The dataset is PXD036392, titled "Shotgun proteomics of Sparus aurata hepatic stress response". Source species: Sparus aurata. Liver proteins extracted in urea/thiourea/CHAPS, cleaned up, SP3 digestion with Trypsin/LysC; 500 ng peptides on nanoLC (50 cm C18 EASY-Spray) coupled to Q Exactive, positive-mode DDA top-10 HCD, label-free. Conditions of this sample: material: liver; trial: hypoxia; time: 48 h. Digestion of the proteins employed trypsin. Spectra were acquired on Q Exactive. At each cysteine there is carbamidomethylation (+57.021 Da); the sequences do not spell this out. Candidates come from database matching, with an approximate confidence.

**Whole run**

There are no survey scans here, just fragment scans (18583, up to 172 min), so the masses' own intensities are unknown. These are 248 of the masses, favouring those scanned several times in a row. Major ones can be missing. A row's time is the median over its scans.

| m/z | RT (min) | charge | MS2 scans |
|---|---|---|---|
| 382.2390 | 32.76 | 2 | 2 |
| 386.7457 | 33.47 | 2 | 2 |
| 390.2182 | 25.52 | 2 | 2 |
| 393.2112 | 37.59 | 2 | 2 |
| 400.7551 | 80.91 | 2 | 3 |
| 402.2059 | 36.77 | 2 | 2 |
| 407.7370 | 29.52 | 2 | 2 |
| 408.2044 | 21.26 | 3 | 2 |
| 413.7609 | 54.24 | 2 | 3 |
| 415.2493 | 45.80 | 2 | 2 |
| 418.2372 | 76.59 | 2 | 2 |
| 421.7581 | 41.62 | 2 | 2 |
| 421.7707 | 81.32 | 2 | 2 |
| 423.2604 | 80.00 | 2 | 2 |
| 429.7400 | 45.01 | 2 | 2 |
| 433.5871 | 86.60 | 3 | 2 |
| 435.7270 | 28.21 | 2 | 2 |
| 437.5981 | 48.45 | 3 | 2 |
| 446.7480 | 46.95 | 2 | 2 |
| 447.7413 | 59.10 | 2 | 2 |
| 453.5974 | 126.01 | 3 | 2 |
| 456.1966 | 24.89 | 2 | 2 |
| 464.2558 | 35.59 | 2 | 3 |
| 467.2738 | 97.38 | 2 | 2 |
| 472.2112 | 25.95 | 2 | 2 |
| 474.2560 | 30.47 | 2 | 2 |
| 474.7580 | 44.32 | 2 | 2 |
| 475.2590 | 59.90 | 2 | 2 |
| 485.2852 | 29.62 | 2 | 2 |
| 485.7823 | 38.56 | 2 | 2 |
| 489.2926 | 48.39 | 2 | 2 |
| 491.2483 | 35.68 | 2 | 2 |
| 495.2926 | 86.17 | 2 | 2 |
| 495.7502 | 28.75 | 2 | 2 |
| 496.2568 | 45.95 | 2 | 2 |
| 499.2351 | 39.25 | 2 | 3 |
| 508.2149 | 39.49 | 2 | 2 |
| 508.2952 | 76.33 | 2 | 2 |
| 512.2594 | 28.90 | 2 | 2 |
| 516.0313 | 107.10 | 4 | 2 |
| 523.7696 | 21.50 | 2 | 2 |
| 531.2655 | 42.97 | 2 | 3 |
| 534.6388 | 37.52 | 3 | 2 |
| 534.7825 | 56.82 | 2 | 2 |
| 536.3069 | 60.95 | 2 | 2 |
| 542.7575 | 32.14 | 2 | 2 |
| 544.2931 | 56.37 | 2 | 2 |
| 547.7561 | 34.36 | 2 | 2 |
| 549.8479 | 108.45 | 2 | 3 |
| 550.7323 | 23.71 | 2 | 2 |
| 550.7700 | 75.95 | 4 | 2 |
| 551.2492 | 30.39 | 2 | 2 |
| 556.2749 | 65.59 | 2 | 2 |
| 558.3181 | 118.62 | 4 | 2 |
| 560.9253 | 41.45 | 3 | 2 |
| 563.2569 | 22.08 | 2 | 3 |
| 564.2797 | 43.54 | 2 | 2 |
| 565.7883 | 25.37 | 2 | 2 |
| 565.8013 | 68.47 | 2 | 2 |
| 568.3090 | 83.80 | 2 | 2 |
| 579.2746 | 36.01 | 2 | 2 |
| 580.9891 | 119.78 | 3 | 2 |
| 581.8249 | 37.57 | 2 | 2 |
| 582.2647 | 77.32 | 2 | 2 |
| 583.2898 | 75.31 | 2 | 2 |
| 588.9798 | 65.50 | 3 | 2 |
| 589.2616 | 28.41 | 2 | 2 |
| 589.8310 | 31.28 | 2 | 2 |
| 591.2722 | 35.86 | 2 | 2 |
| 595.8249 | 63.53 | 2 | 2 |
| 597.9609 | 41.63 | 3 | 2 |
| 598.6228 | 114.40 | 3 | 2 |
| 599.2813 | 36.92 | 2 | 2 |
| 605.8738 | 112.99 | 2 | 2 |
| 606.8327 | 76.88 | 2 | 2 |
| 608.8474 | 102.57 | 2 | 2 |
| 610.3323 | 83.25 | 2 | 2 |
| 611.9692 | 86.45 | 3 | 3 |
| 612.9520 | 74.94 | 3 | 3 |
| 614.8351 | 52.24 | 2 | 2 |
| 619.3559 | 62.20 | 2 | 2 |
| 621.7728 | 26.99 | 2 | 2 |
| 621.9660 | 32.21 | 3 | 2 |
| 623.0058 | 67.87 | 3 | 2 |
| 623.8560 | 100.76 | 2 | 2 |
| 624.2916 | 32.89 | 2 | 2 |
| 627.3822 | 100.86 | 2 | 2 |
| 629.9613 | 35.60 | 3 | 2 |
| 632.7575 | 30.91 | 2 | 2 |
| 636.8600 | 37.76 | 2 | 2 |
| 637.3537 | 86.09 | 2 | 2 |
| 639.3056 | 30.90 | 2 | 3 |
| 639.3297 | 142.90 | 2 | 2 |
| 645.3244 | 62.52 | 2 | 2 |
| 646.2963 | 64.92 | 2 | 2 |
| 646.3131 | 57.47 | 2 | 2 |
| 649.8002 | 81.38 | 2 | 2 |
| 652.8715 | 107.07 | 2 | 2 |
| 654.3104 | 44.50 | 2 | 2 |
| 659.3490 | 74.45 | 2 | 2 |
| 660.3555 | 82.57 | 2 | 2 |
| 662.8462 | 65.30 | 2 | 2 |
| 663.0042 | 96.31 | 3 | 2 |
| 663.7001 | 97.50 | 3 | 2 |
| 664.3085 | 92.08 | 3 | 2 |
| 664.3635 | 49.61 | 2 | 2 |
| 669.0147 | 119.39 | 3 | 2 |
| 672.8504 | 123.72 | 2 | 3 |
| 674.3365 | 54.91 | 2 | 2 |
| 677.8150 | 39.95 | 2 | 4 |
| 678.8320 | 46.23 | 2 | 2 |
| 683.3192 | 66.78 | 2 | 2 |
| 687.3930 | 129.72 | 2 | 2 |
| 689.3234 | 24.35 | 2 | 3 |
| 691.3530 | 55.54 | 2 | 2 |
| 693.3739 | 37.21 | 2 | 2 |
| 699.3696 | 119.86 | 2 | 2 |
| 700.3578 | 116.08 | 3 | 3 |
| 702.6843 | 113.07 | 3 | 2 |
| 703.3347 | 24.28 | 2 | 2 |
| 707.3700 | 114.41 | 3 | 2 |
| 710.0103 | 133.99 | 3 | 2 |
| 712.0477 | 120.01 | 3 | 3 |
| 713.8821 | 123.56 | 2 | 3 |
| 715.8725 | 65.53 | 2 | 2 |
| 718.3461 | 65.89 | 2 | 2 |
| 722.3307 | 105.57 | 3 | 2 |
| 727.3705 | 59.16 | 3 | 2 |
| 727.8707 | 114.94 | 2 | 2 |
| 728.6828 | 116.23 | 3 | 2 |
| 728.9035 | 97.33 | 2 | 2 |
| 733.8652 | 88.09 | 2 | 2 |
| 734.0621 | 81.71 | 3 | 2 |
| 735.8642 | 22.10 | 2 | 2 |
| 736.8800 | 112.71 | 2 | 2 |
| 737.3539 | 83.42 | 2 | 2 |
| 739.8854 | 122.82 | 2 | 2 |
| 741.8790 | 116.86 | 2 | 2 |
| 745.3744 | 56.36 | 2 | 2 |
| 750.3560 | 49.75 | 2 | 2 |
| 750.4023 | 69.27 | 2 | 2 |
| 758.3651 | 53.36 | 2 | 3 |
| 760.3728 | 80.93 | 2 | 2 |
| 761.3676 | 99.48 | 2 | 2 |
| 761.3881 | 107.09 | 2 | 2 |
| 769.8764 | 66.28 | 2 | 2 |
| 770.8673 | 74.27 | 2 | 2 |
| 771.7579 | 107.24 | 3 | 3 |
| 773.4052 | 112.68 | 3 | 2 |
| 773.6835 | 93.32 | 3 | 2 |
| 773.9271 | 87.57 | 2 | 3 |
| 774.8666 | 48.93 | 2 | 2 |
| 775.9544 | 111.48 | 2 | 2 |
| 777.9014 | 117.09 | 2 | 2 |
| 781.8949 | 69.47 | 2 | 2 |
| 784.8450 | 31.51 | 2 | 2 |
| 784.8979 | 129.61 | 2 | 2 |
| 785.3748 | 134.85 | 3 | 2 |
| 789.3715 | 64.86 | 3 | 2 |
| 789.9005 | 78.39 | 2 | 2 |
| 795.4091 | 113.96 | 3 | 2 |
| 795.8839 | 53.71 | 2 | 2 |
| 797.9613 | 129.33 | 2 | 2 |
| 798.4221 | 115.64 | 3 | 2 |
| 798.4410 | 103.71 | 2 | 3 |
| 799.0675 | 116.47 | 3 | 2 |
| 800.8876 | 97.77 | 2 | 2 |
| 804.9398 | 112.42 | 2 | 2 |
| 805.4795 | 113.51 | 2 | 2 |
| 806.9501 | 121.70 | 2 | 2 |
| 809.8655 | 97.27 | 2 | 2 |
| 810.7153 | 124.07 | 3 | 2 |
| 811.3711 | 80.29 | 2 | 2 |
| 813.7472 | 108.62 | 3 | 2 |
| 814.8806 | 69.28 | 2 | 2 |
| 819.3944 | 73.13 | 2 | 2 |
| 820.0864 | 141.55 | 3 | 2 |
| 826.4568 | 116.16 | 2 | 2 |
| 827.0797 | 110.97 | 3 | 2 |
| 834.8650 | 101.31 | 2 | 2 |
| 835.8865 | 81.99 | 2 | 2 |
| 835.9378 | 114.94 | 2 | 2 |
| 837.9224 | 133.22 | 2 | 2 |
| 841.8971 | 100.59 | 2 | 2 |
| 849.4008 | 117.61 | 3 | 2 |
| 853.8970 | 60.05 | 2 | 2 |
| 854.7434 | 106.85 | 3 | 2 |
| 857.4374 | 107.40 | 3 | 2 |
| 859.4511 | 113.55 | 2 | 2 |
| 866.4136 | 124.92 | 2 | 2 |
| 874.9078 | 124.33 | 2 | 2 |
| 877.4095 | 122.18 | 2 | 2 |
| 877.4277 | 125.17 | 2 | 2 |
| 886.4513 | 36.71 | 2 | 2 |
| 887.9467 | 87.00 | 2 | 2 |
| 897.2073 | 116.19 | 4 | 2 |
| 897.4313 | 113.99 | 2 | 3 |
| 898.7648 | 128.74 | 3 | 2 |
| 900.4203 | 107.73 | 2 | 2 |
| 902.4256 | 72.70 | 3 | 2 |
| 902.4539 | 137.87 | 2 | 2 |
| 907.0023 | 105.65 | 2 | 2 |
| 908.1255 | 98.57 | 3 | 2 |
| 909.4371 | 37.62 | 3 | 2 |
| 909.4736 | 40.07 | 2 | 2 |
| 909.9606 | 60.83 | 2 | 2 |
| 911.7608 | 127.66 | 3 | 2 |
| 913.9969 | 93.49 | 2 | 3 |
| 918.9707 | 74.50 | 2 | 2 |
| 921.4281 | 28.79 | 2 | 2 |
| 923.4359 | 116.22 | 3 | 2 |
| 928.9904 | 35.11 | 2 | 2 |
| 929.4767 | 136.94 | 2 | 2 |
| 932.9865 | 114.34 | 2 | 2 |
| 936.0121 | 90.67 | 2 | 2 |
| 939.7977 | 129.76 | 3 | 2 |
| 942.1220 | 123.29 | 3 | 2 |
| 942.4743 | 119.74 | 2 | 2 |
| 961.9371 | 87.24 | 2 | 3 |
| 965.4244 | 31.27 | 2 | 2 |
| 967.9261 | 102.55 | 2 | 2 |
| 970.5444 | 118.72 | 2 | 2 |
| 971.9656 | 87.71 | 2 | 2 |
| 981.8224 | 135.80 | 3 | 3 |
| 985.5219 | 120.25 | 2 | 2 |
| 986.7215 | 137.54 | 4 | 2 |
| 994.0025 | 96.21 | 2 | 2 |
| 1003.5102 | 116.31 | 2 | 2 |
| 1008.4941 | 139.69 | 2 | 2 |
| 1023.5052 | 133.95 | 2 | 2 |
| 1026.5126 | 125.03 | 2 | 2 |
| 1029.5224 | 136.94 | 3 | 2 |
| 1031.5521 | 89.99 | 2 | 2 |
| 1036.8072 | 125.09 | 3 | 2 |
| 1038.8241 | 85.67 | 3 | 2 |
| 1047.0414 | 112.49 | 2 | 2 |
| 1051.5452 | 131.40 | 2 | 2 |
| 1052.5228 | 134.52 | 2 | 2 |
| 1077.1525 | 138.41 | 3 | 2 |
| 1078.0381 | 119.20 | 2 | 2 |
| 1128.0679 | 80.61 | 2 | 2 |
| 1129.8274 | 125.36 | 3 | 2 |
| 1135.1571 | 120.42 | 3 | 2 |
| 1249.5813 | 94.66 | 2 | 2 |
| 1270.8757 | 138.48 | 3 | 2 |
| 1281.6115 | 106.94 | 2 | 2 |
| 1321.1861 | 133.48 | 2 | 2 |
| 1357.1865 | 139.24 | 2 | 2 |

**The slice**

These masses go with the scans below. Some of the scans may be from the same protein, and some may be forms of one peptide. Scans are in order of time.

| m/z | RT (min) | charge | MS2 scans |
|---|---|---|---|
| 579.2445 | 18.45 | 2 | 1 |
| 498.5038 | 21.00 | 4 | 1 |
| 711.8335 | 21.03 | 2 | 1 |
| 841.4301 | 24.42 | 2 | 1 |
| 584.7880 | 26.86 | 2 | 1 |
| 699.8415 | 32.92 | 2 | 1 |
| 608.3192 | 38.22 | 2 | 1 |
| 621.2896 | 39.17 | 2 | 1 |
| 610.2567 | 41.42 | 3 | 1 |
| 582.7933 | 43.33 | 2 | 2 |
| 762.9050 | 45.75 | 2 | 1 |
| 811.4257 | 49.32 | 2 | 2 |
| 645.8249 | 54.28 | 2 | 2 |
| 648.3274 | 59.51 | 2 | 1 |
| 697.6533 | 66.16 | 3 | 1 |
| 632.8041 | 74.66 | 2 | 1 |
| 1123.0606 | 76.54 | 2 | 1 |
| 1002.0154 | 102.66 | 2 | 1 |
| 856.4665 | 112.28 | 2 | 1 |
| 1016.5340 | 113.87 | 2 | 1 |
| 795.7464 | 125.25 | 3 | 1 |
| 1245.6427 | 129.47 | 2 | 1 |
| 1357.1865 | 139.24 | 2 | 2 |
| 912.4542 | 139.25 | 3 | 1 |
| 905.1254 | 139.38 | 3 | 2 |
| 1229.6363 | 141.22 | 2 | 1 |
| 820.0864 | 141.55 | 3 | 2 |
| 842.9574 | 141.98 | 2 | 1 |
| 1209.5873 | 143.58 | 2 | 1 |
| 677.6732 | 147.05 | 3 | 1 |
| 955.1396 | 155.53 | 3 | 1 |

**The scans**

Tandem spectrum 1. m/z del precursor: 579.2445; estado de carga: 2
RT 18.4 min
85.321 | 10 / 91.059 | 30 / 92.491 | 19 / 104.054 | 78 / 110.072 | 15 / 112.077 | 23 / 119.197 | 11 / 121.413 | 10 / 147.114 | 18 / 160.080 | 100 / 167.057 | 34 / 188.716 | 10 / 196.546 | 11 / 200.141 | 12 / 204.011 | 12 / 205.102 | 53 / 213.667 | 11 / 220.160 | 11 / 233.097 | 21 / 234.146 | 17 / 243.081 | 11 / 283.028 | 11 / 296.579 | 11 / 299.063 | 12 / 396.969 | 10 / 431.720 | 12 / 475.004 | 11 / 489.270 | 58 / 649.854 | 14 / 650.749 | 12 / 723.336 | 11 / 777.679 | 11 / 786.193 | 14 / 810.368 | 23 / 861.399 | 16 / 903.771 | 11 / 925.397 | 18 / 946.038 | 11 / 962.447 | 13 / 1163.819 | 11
Peak annotations: 147.114 = y1, 234.146 = y2, 489.270 = y5, 723.336 = y7, 810.368 = y8, 925.397 = y9, 233.097 = b2, 861.399 = y9-CH4SO, 962.447 = y10-CH4SO, 205.102 = a2, 104.054 = Imm-M
Proposed sequence: MTDSSM(ox)PSASK
Assignment confidence: 0.99
Alternatives: none in contention
Source protein: Myosin, heavy chain 11a, smooth muscle (MYH11, A0A671WNR2)

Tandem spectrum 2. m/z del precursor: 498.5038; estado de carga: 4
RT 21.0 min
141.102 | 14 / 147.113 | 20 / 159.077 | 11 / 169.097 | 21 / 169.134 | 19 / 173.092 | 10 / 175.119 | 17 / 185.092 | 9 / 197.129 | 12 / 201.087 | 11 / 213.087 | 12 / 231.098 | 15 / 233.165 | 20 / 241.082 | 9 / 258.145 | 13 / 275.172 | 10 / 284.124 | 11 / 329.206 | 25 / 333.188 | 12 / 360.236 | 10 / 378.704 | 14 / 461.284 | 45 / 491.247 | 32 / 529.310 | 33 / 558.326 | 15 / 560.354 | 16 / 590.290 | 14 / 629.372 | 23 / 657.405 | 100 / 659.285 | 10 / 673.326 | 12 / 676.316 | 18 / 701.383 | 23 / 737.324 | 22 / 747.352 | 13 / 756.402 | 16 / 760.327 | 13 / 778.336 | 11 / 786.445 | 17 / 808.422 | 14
Peak annotations: 147.113 = y1, 360.236 = y3, 461.284 = y4, 560.354 = y5, 657.405 = y6, 329.206 = y6^2, 786.445 = y7, 676.316 = b7, 659.285 = b7-NH3, 258.145 = int VTG
Proposed sequence: VNGNHGPVAETEEPVTGRK
Assignment confidence: 0.90
Alternatives: none in contention
Source protein: Phenylalanine-4-hydroxylase (PAH, A0A671WT04)

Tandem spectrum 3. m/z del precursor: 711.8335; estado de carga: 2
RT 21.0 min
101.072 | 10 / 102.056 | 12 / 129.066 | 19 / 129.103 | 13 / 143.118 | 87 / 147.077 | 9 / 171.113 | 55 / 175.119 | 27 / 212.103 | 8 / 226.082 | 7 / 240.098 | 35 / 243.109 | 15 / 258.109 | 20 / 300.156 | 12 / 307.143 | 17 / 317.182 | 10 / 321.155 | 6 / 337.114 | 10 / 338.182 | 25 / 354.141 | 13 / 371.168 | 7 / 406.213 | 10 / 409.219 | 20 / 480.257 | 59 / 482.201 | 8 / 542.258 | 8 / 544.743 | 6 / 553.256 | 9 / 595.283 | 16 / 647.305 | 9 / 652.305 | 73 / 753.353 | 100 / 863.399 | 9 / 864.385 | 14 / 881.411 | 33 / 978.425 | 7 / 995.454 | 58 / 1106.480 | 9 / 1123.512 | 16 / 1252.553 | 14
Peak annotations: 175.119 = y1, 338.182 = y2, 409.219 = y3, 480.257 = y4, 595.283 = y5, 652.305 = y6, 753.353 = y7, 881.411 = y8, 995.454 = y9, 1123.512 = y10, 1252.553 = y11, 171.113 = b2, 300.156 = b3, 542.258 = b5, 321.155 = y2-NH3, 863.399 = y8-H2O, 864.385 = y8-NH3, 978.425 = y9-NH3, 1106.480 = y10-NH3, 553.256 = y10-H2O^2, 143.118 = a2, 240.098 = int EQ-H2O, 243.109 = int QN, 258.109 = int EQ, 371.168 = int QNQ, 101.072 = Imm-Q, 102.056 = Imm-E
Proposed sequence: AVEQNQTGDAAYR
Assignment confidence: 0.99
Alternatives: none in contention
Source protein: Enoyl CoA hydratase domain containing 2 (ECHDC2, A0A671VB09)

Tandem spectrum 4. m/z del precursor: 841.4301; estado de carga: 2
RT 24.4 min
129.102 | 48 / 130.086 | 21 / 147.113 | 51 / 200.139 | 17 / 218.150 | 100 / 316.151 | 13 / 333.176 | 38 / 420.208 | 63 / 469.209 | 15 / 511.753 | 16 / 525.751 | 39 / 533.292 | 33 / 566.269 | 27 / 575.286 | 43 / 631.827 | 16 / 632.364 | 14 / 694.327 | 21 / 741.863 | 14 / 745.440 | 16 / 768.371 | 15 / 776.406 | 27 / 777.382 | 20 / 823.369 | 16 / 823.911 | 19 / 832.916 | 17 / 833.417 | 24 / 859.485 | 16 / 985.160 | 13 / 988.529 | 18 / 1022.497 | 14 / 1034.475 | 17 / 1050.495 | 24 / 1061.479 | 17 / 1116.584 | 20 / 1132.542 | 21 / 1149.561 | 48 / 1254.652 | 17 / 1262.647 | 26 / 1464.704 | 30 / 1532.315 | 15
Peak annotations: 147.113 = y1, 218.150 = y2, 333.176 = y3, 420.208 = y4, 533.292 = y5, 632.364 = y6, 745.440 = y7, 859.485 = y8, 988.529 = y9, 1116.584 = y10, 741.863 = y13^2, 777.382 = y14^2, 200.139 = b2, 566.269 = b5, 694.327 = b6, 823.369 = b7, 469.209 = b8^2, 1050.495 = b9, 525.751 = b9^2, 1149.561 = b10, 575.286 = b10^2, 1262.647 = b11, 631.827 = b11^2, 1464.704 = b13, 768.371 = b14^2, 129.102 = y1-H2O, 130.086 = y1-NH3, 316.151 = y3-NH3, 1132.542 = b10-NH3, 1022.497 = a9, 832.916 = p-NH3^2, 833.417 = p-NH3^2 iso1
Proposed sequence: KADNHQENLVLSDAK
Assignment confidence: 0.99
Alternatives: none in contention
Source protein: Endoplasmic reticulum resident protein 27 (erp27, A0A671YHN1)

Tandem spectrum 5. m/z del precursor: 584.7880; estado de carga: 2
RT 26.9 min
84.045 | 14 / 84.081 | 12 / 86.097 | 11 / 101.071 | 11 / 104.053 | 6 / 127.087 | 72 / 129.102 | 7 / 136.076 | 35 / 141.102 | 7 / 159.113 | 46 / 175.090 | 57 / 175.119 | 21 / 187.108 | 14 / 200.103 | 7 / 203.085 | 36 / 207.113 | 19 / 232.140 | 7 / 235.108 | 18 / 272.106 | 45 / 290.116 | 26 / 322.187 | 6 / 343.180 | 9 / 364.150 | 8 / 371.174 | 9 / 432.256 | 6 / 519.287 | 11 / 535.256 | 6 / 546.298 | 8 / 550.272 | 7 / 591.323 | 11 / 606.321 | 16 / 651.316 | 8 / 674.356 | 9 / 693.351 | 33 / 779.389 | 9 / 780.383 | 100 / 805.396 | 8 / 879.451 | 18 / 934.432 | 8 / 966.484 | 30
Peak annotations: 175.119 = y1, 432.256 = y4, 519.287 = y5, 606.321 = y6, 693.351 = y7, 780.383 = y8, 879.451 = y9, 966.484 = y10, 203.085 = b2, 290.116 = b3, 272.106 = b3-H2O, 371.174 = b4-H2O, 175.090 = a2, 159.113 = int SV-CO, 187.108 = int SV, 86.097 = Imm-L/I, 104.053 = Imm-M
Proposed sequence: AMSVSSSSSGIR
Assignment confidence: 0.90
Alternatives: none in contention
Source protein: Keratin 4 (LOC115583917, A0A671XAX9) (or a close relative)

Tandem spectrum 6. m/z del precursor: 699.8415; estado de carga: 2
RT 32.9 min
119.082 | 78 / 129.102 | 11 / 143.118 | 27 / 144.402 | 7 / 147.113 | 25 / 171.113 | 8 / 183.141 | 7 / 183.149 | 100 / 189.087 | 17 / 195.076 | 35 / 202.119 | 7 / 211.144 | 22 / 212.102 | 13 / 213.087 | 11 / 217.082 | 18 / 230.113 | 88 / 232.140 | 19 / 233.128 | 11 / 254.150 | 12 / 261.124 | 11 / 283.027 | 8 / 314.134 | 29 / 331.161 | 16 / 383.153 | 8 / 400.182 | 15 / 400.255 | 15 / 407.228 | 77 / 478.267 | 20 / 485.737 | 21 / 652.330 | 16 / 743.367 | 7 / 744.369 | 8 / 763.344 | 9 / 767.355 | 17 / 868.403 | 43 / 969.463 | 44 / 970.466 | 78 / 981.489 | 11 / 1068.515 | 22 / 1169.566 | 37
Peak annotations: 147.113 = y1, 407.228 = y3, 478.267 = y4, 652.330 = y6, 767.355 = y7, 868.403 = y8, 981.489 = y9, 1068.515 = y10, 1169.566 = y11, 230.113 = b2, 331.161 = b3, 129.102 = y1-H2O, 212.102 = b2-H2O, 213.087 = b2-NH3, 314.134 = b3-NH3, 400.182 = b4-H2O, 202.119 = a2, 189.087 = int TS, 217.082 = int TD, 233.128 = int PY-CO, 261.124 = int PY
Proposed sequence: TQTSITDSSAPYK
Assignment confidence: 0.99
Alternatives: none in contention
Source protein: Signal recognition particle receptor subunit beta (srprb, A0A671VLV8)

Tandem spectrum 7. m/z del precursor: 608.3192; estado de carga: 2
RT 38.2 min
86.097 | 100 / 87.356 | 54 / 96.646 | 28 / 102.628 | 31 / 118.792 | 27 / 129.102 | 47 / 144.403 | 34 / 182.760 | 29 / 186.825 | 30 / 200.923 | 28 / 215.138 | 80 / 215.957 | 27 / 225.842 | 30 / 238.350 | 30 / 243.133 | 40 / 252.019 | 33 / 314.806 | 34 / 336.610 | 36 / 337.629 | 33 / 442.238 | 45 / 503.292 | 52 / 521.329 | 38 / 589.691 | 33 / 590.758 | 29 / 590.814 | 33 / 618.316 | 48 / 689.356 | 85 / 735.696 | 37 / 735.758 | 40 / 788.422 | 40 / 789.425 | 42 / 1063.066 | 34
Peak annotations: 503.292 = y4, 618.316 = y5, 689.356 = y6, 788.422 = y7, 243.133 = b2, 215.138 = a2, 86.097 = Imm-L/I
Proposed sequence: LEGQVADLQSR
Assignment confidence: 0.99
Alternatives: none in contention
Source protein: Myosin, heavy chain 11a, smooth muscle (MYH11, A0A671WNR2)

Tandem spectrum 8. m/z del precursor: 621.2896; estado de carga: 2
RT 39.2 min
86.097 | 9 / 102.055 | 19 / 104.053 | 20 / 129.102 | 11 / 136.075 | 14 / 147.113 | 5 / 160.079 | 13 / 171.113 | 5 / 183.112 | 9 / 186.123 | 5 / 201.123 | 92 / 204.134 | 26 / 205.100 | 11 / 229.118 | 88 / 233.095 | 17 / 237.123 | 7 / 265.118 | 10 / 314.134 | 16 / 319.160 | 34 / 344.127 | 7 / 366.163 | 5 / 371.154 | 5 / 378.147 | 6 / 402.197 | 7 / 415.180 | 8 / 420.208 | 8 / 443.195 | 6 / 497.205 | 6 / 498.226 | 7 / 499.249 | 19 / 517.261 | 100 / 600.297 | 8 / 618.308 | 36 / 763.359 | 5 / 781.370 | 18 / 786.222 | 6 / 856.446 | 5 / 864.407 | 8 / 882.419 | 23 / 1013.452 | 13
Peak annotations: no assignments
Proposed sequence: no peptide assigned

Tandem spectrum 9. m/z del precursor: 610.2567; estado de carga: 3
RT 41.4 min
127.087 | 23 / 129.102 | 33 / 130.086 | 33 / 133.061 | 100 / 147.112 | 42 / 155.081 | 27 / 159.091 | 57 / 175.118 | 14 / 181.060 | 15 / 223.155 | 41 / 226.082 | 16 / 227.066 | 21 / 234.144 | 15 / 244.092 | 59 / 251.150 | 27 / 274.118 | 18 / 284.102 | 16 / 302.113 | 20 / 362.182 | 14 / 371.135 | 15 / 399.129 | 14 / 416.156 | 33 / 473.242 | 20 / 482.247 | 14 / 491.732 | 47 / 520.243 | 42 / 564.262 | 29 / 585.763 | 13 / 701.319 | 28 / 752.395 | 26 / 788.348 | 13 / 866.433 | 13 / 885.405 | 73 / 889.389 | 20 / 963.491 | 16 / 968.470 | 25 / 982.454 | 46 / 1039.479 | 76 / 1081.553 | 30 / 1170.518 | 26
Peak annotations: 147.112 = y1, 564.262 = y6, 701.319 = y7, 788.348 = y8, 885.405 = y9, 982.454 = y10, 491.732 = y10^2, 1039.479 = y11, 520.243 = y11^2, 1170.518 = y12, 585.763 = y12^2, 244.092 = b2, 129.102 = y1-H2O, 130.086 = y1-NH3, 274.118 = y6-NH3^2, 226.082 = b2-H2O, 227.066 = b2-NH3, 127.087 = int GP-CO, 155.081 = int GP, 302.113 = int DW, 416.156 = int NDW
Proposed sequence: DQNDWMGPPSHGDGSTK
Assignment confidence: 0.99
Alternatives: none in contention
Source protein: Alpha-amylase (LOC115571918, A0A671YDE8)

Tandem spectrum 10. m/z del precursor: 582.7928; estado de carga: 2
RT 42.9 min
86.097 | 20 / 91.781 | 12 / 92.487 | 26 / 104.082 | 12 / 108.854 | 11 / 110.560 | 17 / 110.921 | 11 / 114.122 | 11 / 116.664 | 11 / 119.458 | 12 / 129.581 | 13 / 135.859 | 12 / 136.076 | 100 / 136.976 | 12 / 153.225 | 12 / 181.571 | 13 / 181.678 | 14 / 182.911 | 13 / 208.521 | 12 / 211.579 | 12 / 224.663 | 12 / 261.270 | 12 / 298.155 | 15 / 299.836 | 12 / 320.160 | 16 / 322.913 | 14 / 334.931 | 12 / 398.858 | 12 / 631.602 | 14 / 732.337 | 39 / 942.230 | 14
Peak annotations: 732.337 = y6, 320.160 = b3, 86.097 = Imm-L/I, 136.076 = Imm-Y
Proposed sequence: VGYIPTEEEK
Assignment confidence: 0.60
Alternatives: none in contention
Source protein: OCIA domain-containing protein 1 (ociad1, A0A671YHS1), if the peptide is right

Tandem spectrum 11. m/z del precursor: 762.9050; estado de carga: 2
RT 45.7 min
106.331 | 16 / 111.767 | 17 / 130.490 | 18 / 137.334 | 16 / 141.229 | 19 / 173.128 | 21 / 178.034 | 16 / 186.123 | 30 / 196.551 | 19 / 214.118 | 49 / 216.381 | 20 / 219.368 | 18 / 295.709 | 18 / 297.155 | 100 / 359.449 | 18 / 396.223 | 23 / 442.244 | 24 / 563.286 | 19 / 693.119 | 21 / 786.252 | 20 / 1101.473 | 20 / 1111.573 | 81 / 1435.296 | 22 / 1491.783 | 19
Peak annotations: 1111.573 = y8, 214.118 = b2, 396.223 = b4-H2O, 186.123 = a2
Proposed sequence: NVLSRHYTHLER
Assignment confidence: 0.60
Alternatives: none in contention
Source protein: Glycogen debranching enzyme (AGL, A0A671UB96), if the peptide is right

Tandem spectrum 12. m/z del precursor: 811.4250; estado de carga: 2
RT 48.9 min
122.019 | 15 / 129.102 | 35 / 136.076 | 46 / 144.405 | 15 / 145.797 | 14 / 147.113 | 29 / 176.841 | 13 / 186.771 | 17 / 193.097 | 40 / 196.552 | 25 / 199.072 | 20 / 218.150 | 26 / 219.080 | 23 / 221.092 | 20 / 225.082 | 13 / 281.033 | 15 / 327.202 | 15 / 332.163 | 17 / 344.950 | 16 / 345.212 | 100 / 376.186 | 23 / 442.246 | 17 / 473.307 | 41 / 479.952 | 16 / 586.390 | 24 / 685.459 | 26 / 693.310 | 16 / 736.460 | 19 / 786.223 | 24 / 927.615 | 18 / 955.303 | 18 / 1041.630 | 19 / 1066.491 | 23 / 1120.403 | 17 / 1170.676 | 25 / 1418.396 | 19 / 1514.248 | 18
Peak annotations: 147.113 = y1, 345.212 = y3, 473.307 = y4, 586.390 = y5, 685.459 = y6, 1041.630 = y9, 1170.676 = y10, 221.092 = b2, 129.102 = y1-H2O, 327.202 = y3-H2O, 193.097 = a2, 136.076 = Imm-Y
Proposed sequence: GYGSSEDIQVLKPTK
Assignment confidence: 0.99
Alternatives: none in contention
Source protein: chymotrypsin (Q4QY74)

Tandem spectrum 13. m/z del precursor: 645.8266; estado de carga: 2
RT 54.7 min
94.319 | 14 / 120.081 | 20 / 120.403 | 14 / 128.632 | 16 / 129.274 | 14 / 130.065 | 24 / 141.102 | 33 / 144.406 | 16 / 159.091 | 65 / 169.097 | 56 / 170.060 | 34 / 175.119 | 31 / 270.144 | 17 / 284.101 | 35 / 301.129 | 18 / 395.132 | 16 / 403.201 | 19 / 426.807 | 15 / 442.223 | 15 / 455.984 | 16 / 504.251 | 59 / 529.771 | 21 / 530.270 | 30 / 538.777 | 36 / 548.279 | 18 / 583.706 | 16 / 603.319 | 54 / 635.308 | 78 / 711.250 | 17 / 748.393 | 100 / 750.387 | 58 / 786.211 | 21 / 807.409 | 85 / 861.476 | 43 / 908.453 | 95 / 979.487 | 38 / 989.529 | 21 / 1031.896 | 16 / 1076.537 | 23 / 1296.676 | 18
Peak annotations: 175.119 = y1, 403.201 = y4, 504.251 = y5, 603.319 = y6, 750.387 = y7, 807.409 = y8, 908.453 = y9, 979.487 = y10, 1076.537 = y11, 538.777 = y11^2, 529.771 = y11-H2O^2, 530.270 = y11-NH3^2, 141.102 = int PA-CO, 169.097 = int PA, 270.144 = int PAT, 120.081 = Imm-F
Proposed sequence: VDPATGFVTGGNR
Assignment confidence: 0.99
Alternatives: none in contention
Source protein: Glycogen debranching enzyme (AGL, A0A671UB96)

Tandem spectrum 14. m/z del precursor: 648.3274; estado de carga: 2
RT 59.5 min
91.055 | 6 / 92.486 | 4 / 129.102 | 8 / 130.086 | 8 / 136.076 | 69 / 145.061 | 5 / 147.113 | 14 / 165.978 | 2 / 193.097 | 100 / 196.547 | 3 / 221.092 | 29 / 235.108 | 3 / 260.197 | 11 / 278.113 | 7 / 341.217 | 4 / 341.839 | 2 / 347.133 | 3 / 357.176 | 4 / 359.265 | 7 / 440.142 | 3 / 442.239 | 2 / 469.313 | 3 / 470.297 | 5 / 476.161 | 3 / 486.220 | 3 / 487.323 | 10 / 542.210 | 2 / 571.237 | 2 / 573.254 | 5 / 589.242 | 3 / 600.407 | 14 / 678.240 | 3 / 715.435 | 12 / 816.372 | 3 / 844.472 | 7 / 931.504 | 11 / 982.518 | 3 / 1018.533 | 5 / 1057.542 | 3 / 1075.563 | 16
Against scan 12, this peptide measures about 326.20 Da lighter. The peaks in common include scan 12's b2 and y1. Moved by the same mass: scan 12's y5 to 260.197 (y2 here), y6 to 359.265 (y3 here), y9 to 715.435 (y6 here), y10 to 844.472 (y7 here).
Peak annotations: 147.113 = y1, 260.197 = y2, 359.265 = y3, 487.323 = y4, 600.407 = y5, 715.435 = y6, 844.472 = y7, 931.504 = y8, 1018.533 = y9, 1075.563 = y10, 221.092 = b2, 278.113 = b3, 129.102 = y1-H2O, 130.086 = y1-NH3, 469.313 = y4-H2O, 470.297 = y4-NH3, 1057.542 = y10-H2O, 347.133 = b4-H2O, 678.240 = b7-H2O, 193.097 = a2, 145.061 = int GS, 341.217 = int IQV, 357.176 = int DIQ, 486.220 = int EDIQ, 136.076 = Imm-Y
Proposed sequence: GYGSSEDIQVLK
Assignment confidence: 0.99
Alternatives: none in contention
Source protein: chymotrypsin (Q4QY74)

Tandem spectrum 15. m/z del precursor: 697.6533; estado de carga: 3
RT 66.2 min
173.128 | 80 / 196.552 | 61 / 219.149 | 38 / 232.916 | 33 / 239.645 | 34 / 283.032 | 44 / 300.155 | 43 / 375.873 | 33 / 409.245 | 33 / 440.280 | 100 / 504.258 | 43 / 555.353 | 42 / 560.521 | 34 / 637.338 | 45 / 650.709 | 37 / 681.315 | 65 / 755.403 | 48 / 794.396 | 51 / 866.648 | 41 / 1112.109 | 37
Peak annotations: 409.245 = y3, 637.338 = y5, 681.315 = b6, 794.396 = b7
Proposed sequence: QAHLCALAANCDEPMYVK
Assignment confidence: 0.60
Alternatives: none in contention
Source protein: 40S ribosomal protein S12 (RPS12, A0A671VSQ1), if the peptide is right

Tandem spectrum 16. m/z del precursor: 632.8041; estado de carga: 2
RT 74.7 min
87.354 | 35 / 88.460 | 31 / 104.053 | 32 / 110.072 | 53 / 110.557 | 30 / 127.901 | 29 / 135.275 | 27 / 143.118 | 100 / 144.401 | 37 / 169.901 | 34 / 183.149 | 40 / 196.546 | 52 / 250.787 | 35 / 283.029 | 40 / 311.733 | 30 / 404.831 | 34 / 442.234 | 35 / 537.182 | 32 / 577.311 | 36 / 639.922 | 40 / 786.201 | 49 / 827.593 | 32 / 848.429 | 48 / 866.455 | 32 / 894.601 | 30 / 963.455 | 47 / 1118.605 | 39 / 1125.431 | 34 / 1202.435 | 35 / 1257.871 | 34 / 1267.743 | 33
Peak annotations: 577.311 = y5, 848.429 = y8, 963.455 = y9, 143.118 = a2, 104.053 = Imm-M
Proposed sequence: AVMDGDVITGMR
Assignment confidence: 0.90
Alternatives: none in contention
Source protein: Ketimine reductase mu-crystallin (CRYM, A0A671WTW6)

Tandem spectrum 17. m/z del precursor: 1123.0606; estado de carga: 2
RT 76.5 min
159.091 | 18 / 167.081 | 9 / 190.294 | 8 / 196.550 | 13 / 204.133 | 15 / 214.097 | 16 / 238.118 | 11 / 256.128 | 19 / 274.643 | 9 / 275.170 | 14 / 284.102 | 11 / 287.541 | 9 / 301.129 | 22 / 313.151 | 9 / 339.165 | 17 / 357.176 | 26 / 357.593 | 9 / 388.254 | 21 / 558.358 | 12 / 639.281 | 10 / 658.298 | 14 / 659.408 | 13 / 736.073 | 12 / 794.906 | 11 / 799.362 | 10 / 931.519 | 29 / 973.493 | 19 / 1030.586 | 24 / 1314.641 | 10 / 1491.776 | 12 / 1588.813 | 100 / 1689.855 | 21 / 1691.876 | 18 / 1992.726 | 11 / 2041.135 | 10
Peak annotations: 204.133 = y2, 275.170 = y3, 388.254 = y4, 558.358 = y6, 659.408 = y7, 931.519 = y10, 1030.586 = y11, 1491.776 = y16, 1588.813 = y17, 794.906 = y17^2, 1689.855 = y18, 301.129 = b2, 284.102 = b2-NH3, 639.281 = b6-H2O, 238.118 = int PSA-H2O, 256.128 = int PSA, 357.176 = int PSAT, 159.091 = Imm-W
Proposed sequence: WNPSATPSSTGEVGSQTGIIAGK
Assignment confidence: 0.99
Alternatives: none in contention
Source protein: Glycogen debranching enzyme (AGL, A0A671UB96)

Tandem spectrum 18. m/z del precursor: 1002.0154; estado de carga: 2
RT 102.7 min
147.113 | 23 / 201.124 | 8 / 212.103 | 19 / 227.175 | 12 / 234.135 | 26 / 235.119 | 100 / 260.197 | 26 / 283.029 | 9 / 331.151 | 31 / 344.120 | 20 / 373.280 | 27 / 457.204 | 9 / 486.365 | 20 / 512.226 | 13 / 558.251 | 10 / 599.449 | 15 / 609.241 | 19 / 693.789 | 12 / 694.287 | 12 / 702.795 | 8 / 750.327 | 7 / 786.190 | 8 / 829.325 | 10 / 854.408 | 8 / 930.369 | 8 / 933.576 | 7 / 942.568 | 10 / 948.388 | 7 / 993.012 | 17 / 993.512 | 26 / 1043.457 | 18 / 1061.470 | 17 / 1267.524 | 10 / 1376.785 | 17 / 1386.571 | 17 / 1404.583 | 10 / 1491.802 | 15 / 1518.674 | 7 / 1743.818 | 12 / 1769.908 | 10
Peak annotations: 147.113 = y1, 260.197 = y2, 373.280 = y3, 486.365 = y4, 599.449 = y5, 942.568 = y8, 1376.785 = y12, 1491.802 = y13, 235.119 = b2, 512.226 = b4, 948.388 = b8, 1061.470 = b9, 1404.583 = b12, 702.795 = b12^2, 331.151 = b3-H2O, 609.241 = b5-H2O, 829.325 = b7-H2O, 930.369 = b8-H2O, 1043.457 = b9-H2O, 1386.571 = b12-H2O, 693.789 = b12-H2O^2, 694.287 = b12-NH3^2, 750.327 = b13-H2O^2, 993.012 = p-H2O^2, 212.103 = int PN, 227.175 = int IL, 344.120 = int NND, 457.204 = int INND, 993.512 = p-H2O^2 iso1
Proposed sequence: HPNYN(deam)GYTINNDILLIK
Assignment confidence: 0.99
Alternatives: none in contention
Source protein: chymotrypsin (CTRB2, A0A671VC77)

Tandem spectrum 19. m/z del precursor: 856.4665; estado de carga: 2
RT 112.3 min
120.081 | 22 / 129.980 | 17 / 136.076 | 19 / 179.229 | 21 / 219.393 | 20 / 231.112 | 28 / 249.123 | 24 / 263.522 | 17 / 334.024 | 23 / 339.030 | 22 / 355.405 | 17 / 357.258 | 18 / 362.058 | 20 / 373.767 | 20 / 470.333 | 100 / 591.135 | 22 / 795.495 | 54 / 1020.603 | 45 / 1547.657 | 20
Peak annotations: 470.333 = y4, 795.495 = y7, 1020.603 = y9, 249.123 = b2, 231.112 = b2-H2O, 120.081 = Imm-F
Proposed sequence: FTISDQPQPIDPLLK
Assignment confidence: 0.90
Alternatives: none in contention
Source protein: Cullin-associated and neddylation-dissociated 1 (CAND1, A0A671W972)

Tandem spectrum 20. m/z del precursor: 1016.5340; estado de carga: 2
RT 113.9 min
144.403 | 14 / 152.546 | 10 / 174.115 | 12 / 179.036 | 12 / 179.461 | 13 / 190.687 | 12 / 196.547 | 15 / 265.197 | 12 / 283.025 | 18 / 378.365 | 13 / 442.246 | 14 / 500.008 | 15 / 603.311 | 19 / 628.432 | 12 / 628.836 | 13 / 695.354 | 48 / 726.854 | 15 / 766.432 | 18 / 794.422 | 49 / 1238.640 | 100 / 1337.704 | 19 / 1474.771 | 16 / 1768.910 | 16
Peak annotations: 603.311 = y6, 1238.640 = y11, 1337.704 = y12, 1474.771 = y13, 695.354 = b6, 794.422 = b7, 766.432 = a7
Proposed sequence: LAEMLHVPVYLYGEAAQK
Assignment confidence: 0.60
Alternatives: none in contention
Source protein: Formimidoyltransferase-cyclodeaminase (FTCD, A0A671YZ77), if the peptide is right

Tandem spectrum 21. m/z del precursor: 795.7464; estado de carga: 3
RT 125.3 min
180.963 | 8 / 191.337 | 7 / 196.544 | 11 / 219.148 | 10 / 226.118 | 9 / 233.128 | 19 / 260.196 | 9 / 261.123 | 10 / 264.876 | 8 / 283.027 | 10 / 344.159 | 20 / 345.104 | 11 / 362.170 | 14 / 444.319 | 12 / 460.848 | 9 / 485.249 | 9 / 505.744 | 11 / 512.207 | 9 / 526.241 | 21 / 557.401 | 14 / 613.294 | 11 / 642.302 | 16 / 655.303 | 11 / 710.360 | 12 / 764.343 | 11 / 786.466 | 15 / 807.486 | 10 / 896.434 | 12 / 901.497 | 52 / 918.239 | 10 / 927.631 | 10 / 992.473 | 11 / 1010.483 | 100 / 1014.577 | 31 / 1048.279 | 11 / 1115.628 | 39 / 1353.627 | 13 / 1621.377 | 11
Peak annotations: 260.196 = y2, 444.319 = y4, 557.401 = y5, 786.466 = y7, 901.497 = y8, 1014.577 = y9, 1115.628 = y10, 485.249 = b4, 710.360 = b6, 896.434 = b7, 1010.483 = b8, 505.744 = b8^2, 992.473 = b8-H2O, 1353.627 = b11-H2O, 219.148 = a2, 226.118 = int PQ, 233.128 = int PY-CO, 261.123 = int PY, 344.159 = int PYT-H2O, 345.104 = int N(deam)ND, 362.170 = int PYT, 526.241 = int PQWN
Proposed sequence: VFTHPQWNPYTIN(deam)NDIALIK
Assignment confidence: 0.95
Alternatives: none in contention
Source protein: chymotrypsin (Q4QY74)

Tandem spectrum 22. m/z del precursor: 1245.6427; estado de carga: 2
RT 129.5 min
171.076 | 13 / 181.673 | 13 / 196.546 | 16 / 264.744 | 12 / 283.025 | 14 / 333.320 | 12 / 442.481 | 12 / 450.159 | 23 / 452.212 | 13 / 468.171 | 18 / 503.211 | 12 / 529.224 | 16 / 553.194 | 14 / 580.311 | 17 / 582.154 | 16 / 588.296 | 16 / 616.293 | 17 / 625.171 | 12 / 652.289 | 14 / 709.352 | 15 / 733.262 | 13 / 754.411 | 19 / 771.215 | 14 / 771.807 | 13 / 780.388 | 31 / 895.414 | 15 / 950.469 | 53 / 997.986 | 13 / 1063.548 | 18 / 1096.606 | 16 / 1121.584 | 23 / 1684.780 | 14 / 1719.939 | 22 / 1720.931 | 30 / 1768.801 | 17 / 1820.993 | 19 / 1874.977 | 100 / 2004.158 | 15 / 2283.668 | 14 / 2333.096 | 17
Peak annotations: 580.311 = y5, 709.352 = y6, 780.388 = y7, 895.414 = y8, 1121.584 = y10, 1720.931 = y16, 1874.977 = y18, 503.211 = b5, 616.293 = b6, 588.296 = a6
Proposed sequence: QEGSTLPGTQATVVLLDAEYGNVK
Assignment confidence: 0.90
Alternatives: none in contention
Source protein: Ketimine reductase mu-crystallin (CRYM, A0A671WTW6)

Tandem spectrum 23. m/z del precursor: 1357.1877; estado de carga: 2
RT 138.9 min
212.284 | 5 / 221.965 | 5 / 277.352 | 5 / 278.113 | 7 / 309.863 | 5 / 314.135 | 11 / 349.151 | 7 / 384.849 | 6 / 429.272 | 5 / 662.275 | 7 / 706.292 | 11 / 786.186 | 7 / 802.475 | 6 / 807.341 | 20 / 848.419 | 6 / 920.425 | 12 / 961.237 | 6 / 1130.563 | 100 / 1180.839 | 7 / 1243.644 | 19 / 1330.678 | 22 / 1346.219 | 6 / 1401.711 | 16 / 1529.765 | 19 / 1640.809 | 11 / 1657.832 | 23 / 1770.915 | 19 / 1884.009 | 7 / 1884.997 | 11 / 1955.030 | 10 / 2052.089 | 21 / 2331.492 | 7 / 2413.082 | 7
Peak annotations: 706.292 = y5, 807.341 = y6, 920.425 = y7, 1130.563 = y9, 1243.644 = y10, 1330.678 = y11, 1401.711 = y12, 1529.765 = y13, 1657.832 = y14, 1770.915 = y15, 1884.009 = y16, 1955.030 = y17, 2052.089 = y18, 278.113 = b2, 349.151 = b3, 662.275 = b6, 1640.809 = y14-NH3, 314.135 = int PDT, 1884.997 = y16 iso1
Proposed sequence: YNAPDTPALLQQASLPLLTNEQCR
Assignment confidence: 0.99
Alternatives: none in contention
Source protein: chymotrypsin (CTRB2, A0A671VC77)

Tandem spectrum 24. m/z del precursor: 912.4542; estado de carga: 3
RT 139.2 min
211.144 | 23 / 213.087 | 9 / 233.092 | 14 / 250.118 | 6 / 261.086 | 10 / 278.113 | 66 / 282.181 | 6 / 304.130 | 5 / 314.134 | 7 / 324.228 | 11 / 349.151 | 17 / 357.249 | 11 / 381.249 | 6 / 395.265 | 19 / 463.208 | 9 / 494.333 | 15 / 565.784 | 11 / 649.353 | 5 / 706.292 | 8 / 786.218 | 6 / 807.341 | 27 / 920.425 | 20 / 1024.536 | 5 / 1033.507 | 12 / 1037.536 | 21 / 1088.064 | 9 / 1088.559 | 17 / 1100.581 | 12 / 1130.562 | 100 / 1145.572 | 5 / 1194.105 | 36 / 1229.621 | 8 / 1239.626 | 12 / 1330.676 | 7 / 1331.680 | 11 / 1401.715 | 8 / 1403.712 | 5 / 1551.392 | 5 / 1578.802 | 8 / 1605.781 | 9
Peak annotations: no assignments
Proposed sequence: no reliable match

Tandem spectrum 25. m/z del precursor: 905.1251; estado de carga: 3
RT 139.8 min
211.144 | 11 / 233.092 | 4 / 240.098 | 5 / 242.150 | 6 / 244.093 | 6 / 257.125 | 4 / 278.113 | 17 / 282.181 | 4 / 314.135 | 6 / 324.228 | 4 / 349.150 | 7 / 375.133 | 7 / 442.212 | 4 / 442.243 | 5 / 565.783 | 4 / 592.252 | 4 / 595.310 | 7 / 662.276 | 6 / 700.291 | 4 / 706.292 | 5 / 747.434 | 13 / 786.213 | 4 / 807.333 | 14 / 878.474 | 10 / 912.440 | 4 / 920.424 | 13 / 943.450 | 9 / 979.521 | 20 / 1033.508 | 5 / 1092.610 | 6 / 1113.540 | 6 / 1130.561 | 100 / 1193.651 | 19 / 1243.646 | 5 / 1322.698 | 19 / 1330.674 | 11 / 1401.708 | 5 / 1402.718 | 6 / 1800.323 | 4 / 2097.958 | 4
The same neutral mass as scan 23, in a different charge state. Shared peaks include that scan's b6, y5, y6, y7, y9, y10, y11 and y12.
Peak annotations: 592.252 = y4, 706.292 = y5, 807.333 = y6, 920.424 = y7, 1033.508 = y8, 1130.561 = y9, 565.783 = y9^2, 1243.646 = y10, 1330.674 = y11, 1401.708 = y12, 278.113 = b2, 349.150 = b3, 662.276 = b6, 943.450 = b9, 1113.540 = y9-NH3, 211.144 = int LP, 242.150 = int LQ, 244.093 = int NE, 257.125 = int QQ, 282.181 = int PAL, 314.135 = int PDT, 324.228 = int LPL, 595.310 = int PDTPAL, 1402.718 = y12 iso1
Proposed sequence: YNAPDTPALLQQASLPLLTNEQCR
Assignment confidence: 0.99
Alternatives: none in contention
Source protein: chymotrypsin (CTRB2, A0A671VC77)

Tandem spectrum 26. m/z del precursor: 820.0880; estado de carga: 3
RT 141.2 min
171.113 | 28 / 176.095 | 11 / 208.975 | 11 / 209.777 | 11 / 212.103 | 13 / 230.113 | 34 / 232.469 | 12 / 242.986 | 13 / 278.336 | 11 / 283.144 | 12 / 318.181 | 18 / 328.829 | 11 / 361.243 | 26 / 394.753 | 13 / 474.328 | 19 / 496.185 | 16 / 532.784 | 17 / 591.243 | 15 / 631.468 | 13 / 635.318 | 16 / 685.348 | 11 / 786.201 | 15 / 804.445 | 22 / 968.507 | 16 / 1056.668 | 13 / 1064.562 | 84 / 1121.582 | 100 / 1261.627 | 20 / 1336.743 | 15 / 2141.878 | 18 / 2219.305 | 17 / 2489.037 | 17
Peak annotations: 361.243 = y3, 474.328 = y4, 804.445 = y7, 1064.562 = y9, 532.784 = y9^2, 1121.582 = y10, 171.113 = b2, 318.181 = b3, 635.318 = b6-H2O, 591.243 = int PYNTD
Proposed sequence: VAFYTALTDAGNLGPYNTDITLK
Assignment confidence: 0.90
Alternatives: none in contention
Source protein: C1q domain-containing protein (A0A671U0U7)

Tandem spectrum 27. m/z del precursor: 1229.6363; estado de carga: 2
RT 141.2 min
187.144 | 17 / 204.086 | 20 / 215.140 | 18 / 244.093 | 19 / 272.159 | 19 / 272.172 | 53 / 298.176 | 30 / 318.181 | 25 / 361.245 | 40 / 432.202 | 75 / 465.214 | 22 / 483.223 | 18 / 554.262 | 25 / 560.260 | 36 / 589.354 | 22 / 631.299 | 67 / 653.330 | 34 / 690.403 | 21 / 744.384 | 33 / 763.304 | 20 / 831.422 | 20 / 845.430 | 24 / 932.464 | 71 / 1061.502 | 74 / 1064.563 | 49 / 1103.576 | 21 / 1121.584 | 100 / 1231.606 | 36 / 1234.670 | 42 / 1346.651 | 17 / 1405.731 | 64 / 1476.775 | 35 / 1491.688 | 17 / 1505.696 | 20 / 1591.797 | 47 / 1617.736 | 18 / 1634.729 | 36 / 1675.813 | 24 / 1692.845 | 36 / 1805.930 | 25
The same neutral mass as scan 26, at another charge and at about the same time. Shared peaks include that scan's b3, y3, y9 and y10.
Peak annotations: 361.245 = y3, 589.354 = y5, 690.403 = y6, 1064.563 = y9, 1121.584 = y10, 1234.670 = y11, 1405.731 = y13, 1476.775 = y14, 1591.797 = y15, 1692.845 = y16, 1805.930 = y17, 318.181 = b3, 653.330 = b6, 1103.576 = y10-H2O, 1675.813 = y16-NH3, 187.144 = int LT-CO, 215.140 = int LT, 244.093 = int DAG, 483.223 = int AFYT
Proposed sequence: VAFYTALTDAGNLGPYNTDITLK
Assignment confidence: 0.90
Alternatives: none in contention
Source protein: C1q domain-containing protein (A0A671U0U7)

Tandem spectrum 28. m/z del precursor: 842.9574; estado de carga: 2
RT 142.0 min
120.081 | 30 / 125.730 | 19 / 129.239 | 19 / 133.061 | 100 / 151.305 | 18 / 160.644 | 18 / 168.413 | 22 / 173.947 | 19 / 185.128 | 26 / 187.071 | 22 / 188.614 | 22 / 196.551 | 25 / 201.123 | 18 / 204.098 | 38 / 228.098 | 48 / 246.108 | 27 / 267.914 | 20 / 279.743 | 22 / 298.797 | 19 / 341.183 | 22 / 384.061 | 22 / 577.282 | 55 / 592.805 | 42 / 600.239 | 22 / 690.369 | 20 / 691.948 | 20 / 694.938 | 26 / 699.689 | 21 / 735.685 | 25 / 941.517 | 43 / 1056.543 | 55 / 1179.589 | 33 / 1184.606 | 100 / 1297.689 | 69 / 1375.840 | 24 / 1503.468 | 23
Peak annotations: 133.061 = y1, 204.098 = y2, 201.123 = b2, 941.517 = b8, 1056.543 = b9, 1184.606 = b10, 592.805 = b10^2, 1297.689 = b11, 187.071 = y2-NH3, 185.128 = int LA
Proposed sequence: VTELRGWVDQILAAN
Assignment confidence: 0.99
Alternatives: none in contention
Source protein: chymotrypsin (Q4QY74)
Apparently also in the isolation window: SGTIFDNFLITDDVK (2+), giving 246.108 = b3, 577.282 = y5, 690.369 = y6, 1179.589 = y10

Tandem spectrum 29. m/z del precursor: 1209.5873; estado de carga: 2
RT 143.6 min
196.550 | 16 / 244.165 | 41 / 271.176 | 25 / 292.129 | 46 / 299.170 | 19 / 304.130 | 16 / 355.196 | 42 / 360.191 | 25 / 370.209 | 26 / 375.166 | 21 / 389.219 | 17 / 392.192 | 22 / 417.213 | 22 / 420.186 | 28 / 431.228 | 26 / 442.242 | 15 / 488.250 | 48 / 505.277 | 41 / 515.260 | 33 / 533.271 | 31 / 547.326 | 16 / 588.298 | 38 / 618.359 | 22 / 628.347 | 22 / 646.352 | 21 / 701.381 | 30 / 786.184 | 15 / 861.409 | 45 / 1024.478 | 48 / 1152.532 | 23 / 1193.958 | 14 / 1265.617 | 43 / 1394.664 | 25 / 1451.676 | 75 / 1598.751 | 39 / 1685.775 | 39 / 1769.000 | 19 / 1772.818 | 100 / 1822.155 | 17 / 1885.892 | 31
Peak annotations: 244.165 = y2, 588.298 = y5, 701.381 = y6, 861.409 = y7, 1024.478 = y8, 1152.532 = y9, 1265.617 = y10, 1394.664 = y11, 1451.676 = y12, 1598.751 = y13, 1685.775 = y14, 1772.818 = y15, 1885.892 = y16, 292.129 = b3, 420.186 = b5, 533.271 = b6, 646.352 = b7, 355.196 = y3-NH3, 515.260 = b6-H2O, 628.347 = b7-H2O, 392.192 = a5, 505.277 = a6, 618.359 = a7, 299.170 = int GAGL, 375.166 = int CLT
Proposed sequence: AYGAGLLSSFGELQYCLTDQPK
Assignment confidence: 0.99
Alternatives: none in contention
Source protein: Phenylalanine-4-hydroxylase (PAH, A0A671WT04)

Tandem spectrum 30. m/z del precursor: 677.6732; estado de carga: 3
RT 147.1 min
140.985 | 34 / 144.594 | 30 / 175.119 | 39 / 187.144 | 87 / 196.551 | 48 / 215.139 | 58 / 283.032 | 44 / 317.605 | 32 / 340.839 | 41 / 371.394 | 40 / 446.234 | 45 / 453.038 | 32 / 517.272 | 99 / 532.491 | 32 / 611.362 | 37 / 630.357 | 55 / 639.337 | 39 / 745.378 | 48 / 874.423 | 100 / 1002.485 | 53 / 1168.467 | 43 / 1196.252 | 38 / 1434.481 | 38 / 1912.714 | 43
Peak annotations: 175.119 = y1, 446.234 = y4, 517.272 = y5, 630.357 = y6, 745.378 = y7, 874.423 = y8, 1002.485 = y9, 215.139 = b2, 639.337 = b6-H2O, 187.144 = a2
Proposed sequence: TLEAELMQLQEDLAAAER
Assignment confidence: 0.90
Alternatives: none in contention
Source protein: Myosin, heavy chain 11a, smooth muscle (MYH11, A0A671WNR2)

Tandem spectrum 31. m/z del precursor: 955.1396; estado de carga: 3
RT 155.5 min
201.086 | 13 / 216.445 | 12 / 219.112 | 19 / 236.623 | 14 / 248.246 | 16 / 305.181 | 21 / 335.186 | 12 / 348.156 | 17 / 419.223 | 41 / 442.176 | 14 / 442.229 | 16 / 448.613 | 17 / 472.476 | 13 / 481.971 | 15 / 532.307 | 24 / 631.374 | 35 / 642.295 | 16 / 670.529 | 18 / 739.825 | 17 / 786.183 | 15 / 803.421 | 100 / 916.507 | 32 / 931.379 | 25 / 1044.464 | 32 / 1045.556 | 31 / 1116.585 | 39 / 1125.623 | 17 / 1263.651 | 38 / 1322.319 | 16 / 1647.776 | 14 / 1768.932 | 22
Peak annotations: 305.181 = y3, 419.223 = y4, 532.307 = y5, 631.374 = y6, 803.421 = y8, 916.507 = y9, 1045.556 = y10, 1116.585 = y11, 1263.651 = y12, 931.379 = b10, 1044.464 = b11, 442.176 = b5-H2O, 201.086 = int AE, 219.112 = int FA, 348.156 = int FAE, 442.229 = int DVIN
Proposed sequence: EGAMAEAGDVILSGAEVFAELGDVINGTK
Assignment confidence: 0.90
Alternatives: none in contention
Source protein: Ketimine reductase mu-crystallin (CRYM, A0A671WTW6)

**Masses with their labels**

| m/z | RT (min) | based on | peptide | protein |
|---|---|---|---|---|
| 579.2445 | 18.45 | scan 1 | MTDSSM(ox)PSASK | MYH11 |
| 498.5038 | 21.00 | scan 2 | VNGNHGPVAETEEPVTGRK | PAH |
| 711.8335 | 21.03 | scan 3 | AVEQNQTGDAAYR | ECHDC2 |
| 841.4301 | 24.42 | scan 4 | KADNHQENLVLSDAK | erp27 |
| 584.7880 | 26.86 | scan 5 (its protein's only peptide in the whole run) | AMSVSSSSSGIR | Keratin 4 (A0A671XAX9) (or a close relative) (rests on one peptide) |
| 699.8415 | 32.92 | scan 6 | TQTSITDSSAPYK | srprb |
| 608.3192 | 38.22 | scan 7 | LEGQVADLQSR | MYH11 |
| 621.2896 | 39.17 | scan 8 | no label | - |
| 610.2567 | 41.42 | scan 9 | DQNDWMGPPSHGDGSTK | Alpha-amylase (A0A671YDE8) |
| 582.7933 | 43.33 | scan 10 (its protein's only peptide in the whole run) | VGYIPTEEEK (uncertain) | ociad1, if the peptide is right (rests on one peptide) |
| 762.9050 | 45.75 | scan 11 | NVLSRHYTHLER (uncertain) | AGL, if the peptide is right |
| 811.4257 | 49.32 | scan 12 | GYGSSEDIQVLKPTK | chymotrypsin (Q4QY74) |
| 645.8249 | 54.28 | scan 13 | VDPATGFVTGGNR | AGL |
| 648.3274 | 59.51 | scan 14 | GYGSSEDIQVLK | chymotrypsin (Q4QY74) |
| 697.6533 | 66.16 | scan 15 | QAHLCALAANCDEPMYVK (uncertain) | RPS12, if the peptide is right |
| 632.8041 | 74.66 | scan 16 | AVMDGDVITGMR | CRYM |
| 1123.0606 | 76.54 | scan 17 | WNPSATPSSTGEVGSQTGIIAGK | AGL |
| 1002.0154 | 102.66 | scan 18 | HPNYN(deam)GYTINNDILLIK | CTRB2 |
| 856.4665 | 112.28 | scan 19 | FTISDQPQPIDPLLK | CAND1 |
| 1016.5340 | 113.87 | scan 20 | LAEMLHVPVYLYGEAAQK (uncertain) | FTCD, if the peptide is right |
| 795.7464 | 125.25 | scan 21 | VFTHPQWNPYTIN(deam)NDIALIK | chymotrypsin (Q4QY74) |
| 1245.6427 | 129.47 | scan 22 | QEGSTLPGTQATVVLLDAEYGNVK | CRYM |
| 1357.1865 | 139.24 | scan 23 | YNAPDTPALLQQASLPLLTNEQCR | CTRB2 |
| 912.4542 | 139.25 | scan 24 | no label | - |
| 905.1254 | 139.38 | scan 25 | YNAPDTPALLQQASLPLLTNEQCR | CTRB2 |
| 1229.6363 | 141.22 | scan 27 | VAFYTALTDAGNLGPYNTDITLK | C1q domain-containing protein (A0A671U0U7) |
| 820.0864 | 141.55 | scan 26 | VAFYTALTDAGNLGPYNTDITLK | C1q domain-containing protein (A0A671U0U7) |
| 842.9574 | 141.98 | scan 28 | VTELRGWVDQILAAN | chymotrypsin (Q4QY74) |
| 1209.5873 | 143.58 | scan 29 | AYGAGLLSSFGELQYCLTDQPK | PAH |
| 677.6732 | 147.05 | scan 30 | TLEAELMQLQEDLAAAER | MYH11 |
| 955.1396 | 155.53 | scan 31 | EGAMAEAGDVILSGAEVFAELGDVINGTK | CRYM |

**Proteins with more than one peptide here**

- Scans 1, 7 and 30: 3 peptides of Myosin, heavy chain 11a, smooth muscle (MYH11, A0A671WNR2). These scans cover residues 627-637, 1250-1260 and 1687-1704 of its 1974 residues.
- Scans 2 and 29: 2 peptides of Phenylalanine-4-hydroxylase (PAH, A0A671WT04). These scans cover residues 8-26 and 351-372 of its 467 residues.
- Scans 12, 14, 21 and 28: 4 peptides of chymotrypsin (Q4QY74). These scans cover residues 51-85 and 209-223 of its 223 residues.
- Scans 13 and 17: 2 peptides of Glycogen debranching enzyme (AGL, A0A671UB96). These scans cover residues 681-703 and 1245-1257 of its 1536 residues. Scan 11 may belong here too.
- Scans 16, 22 and 31: 3 peptides of Ketimine reductase mu-crystallin (CRYM, A0A671WTW6). These scans cover residues 82-117 and 250-278 of its 315 residues.
- Scans 18, 23 and 25: 2 peptides of chymotrypsin (CTRB2, A0A671VC77). These scans cover residues 137-153 and 192-215 of its 291 residues.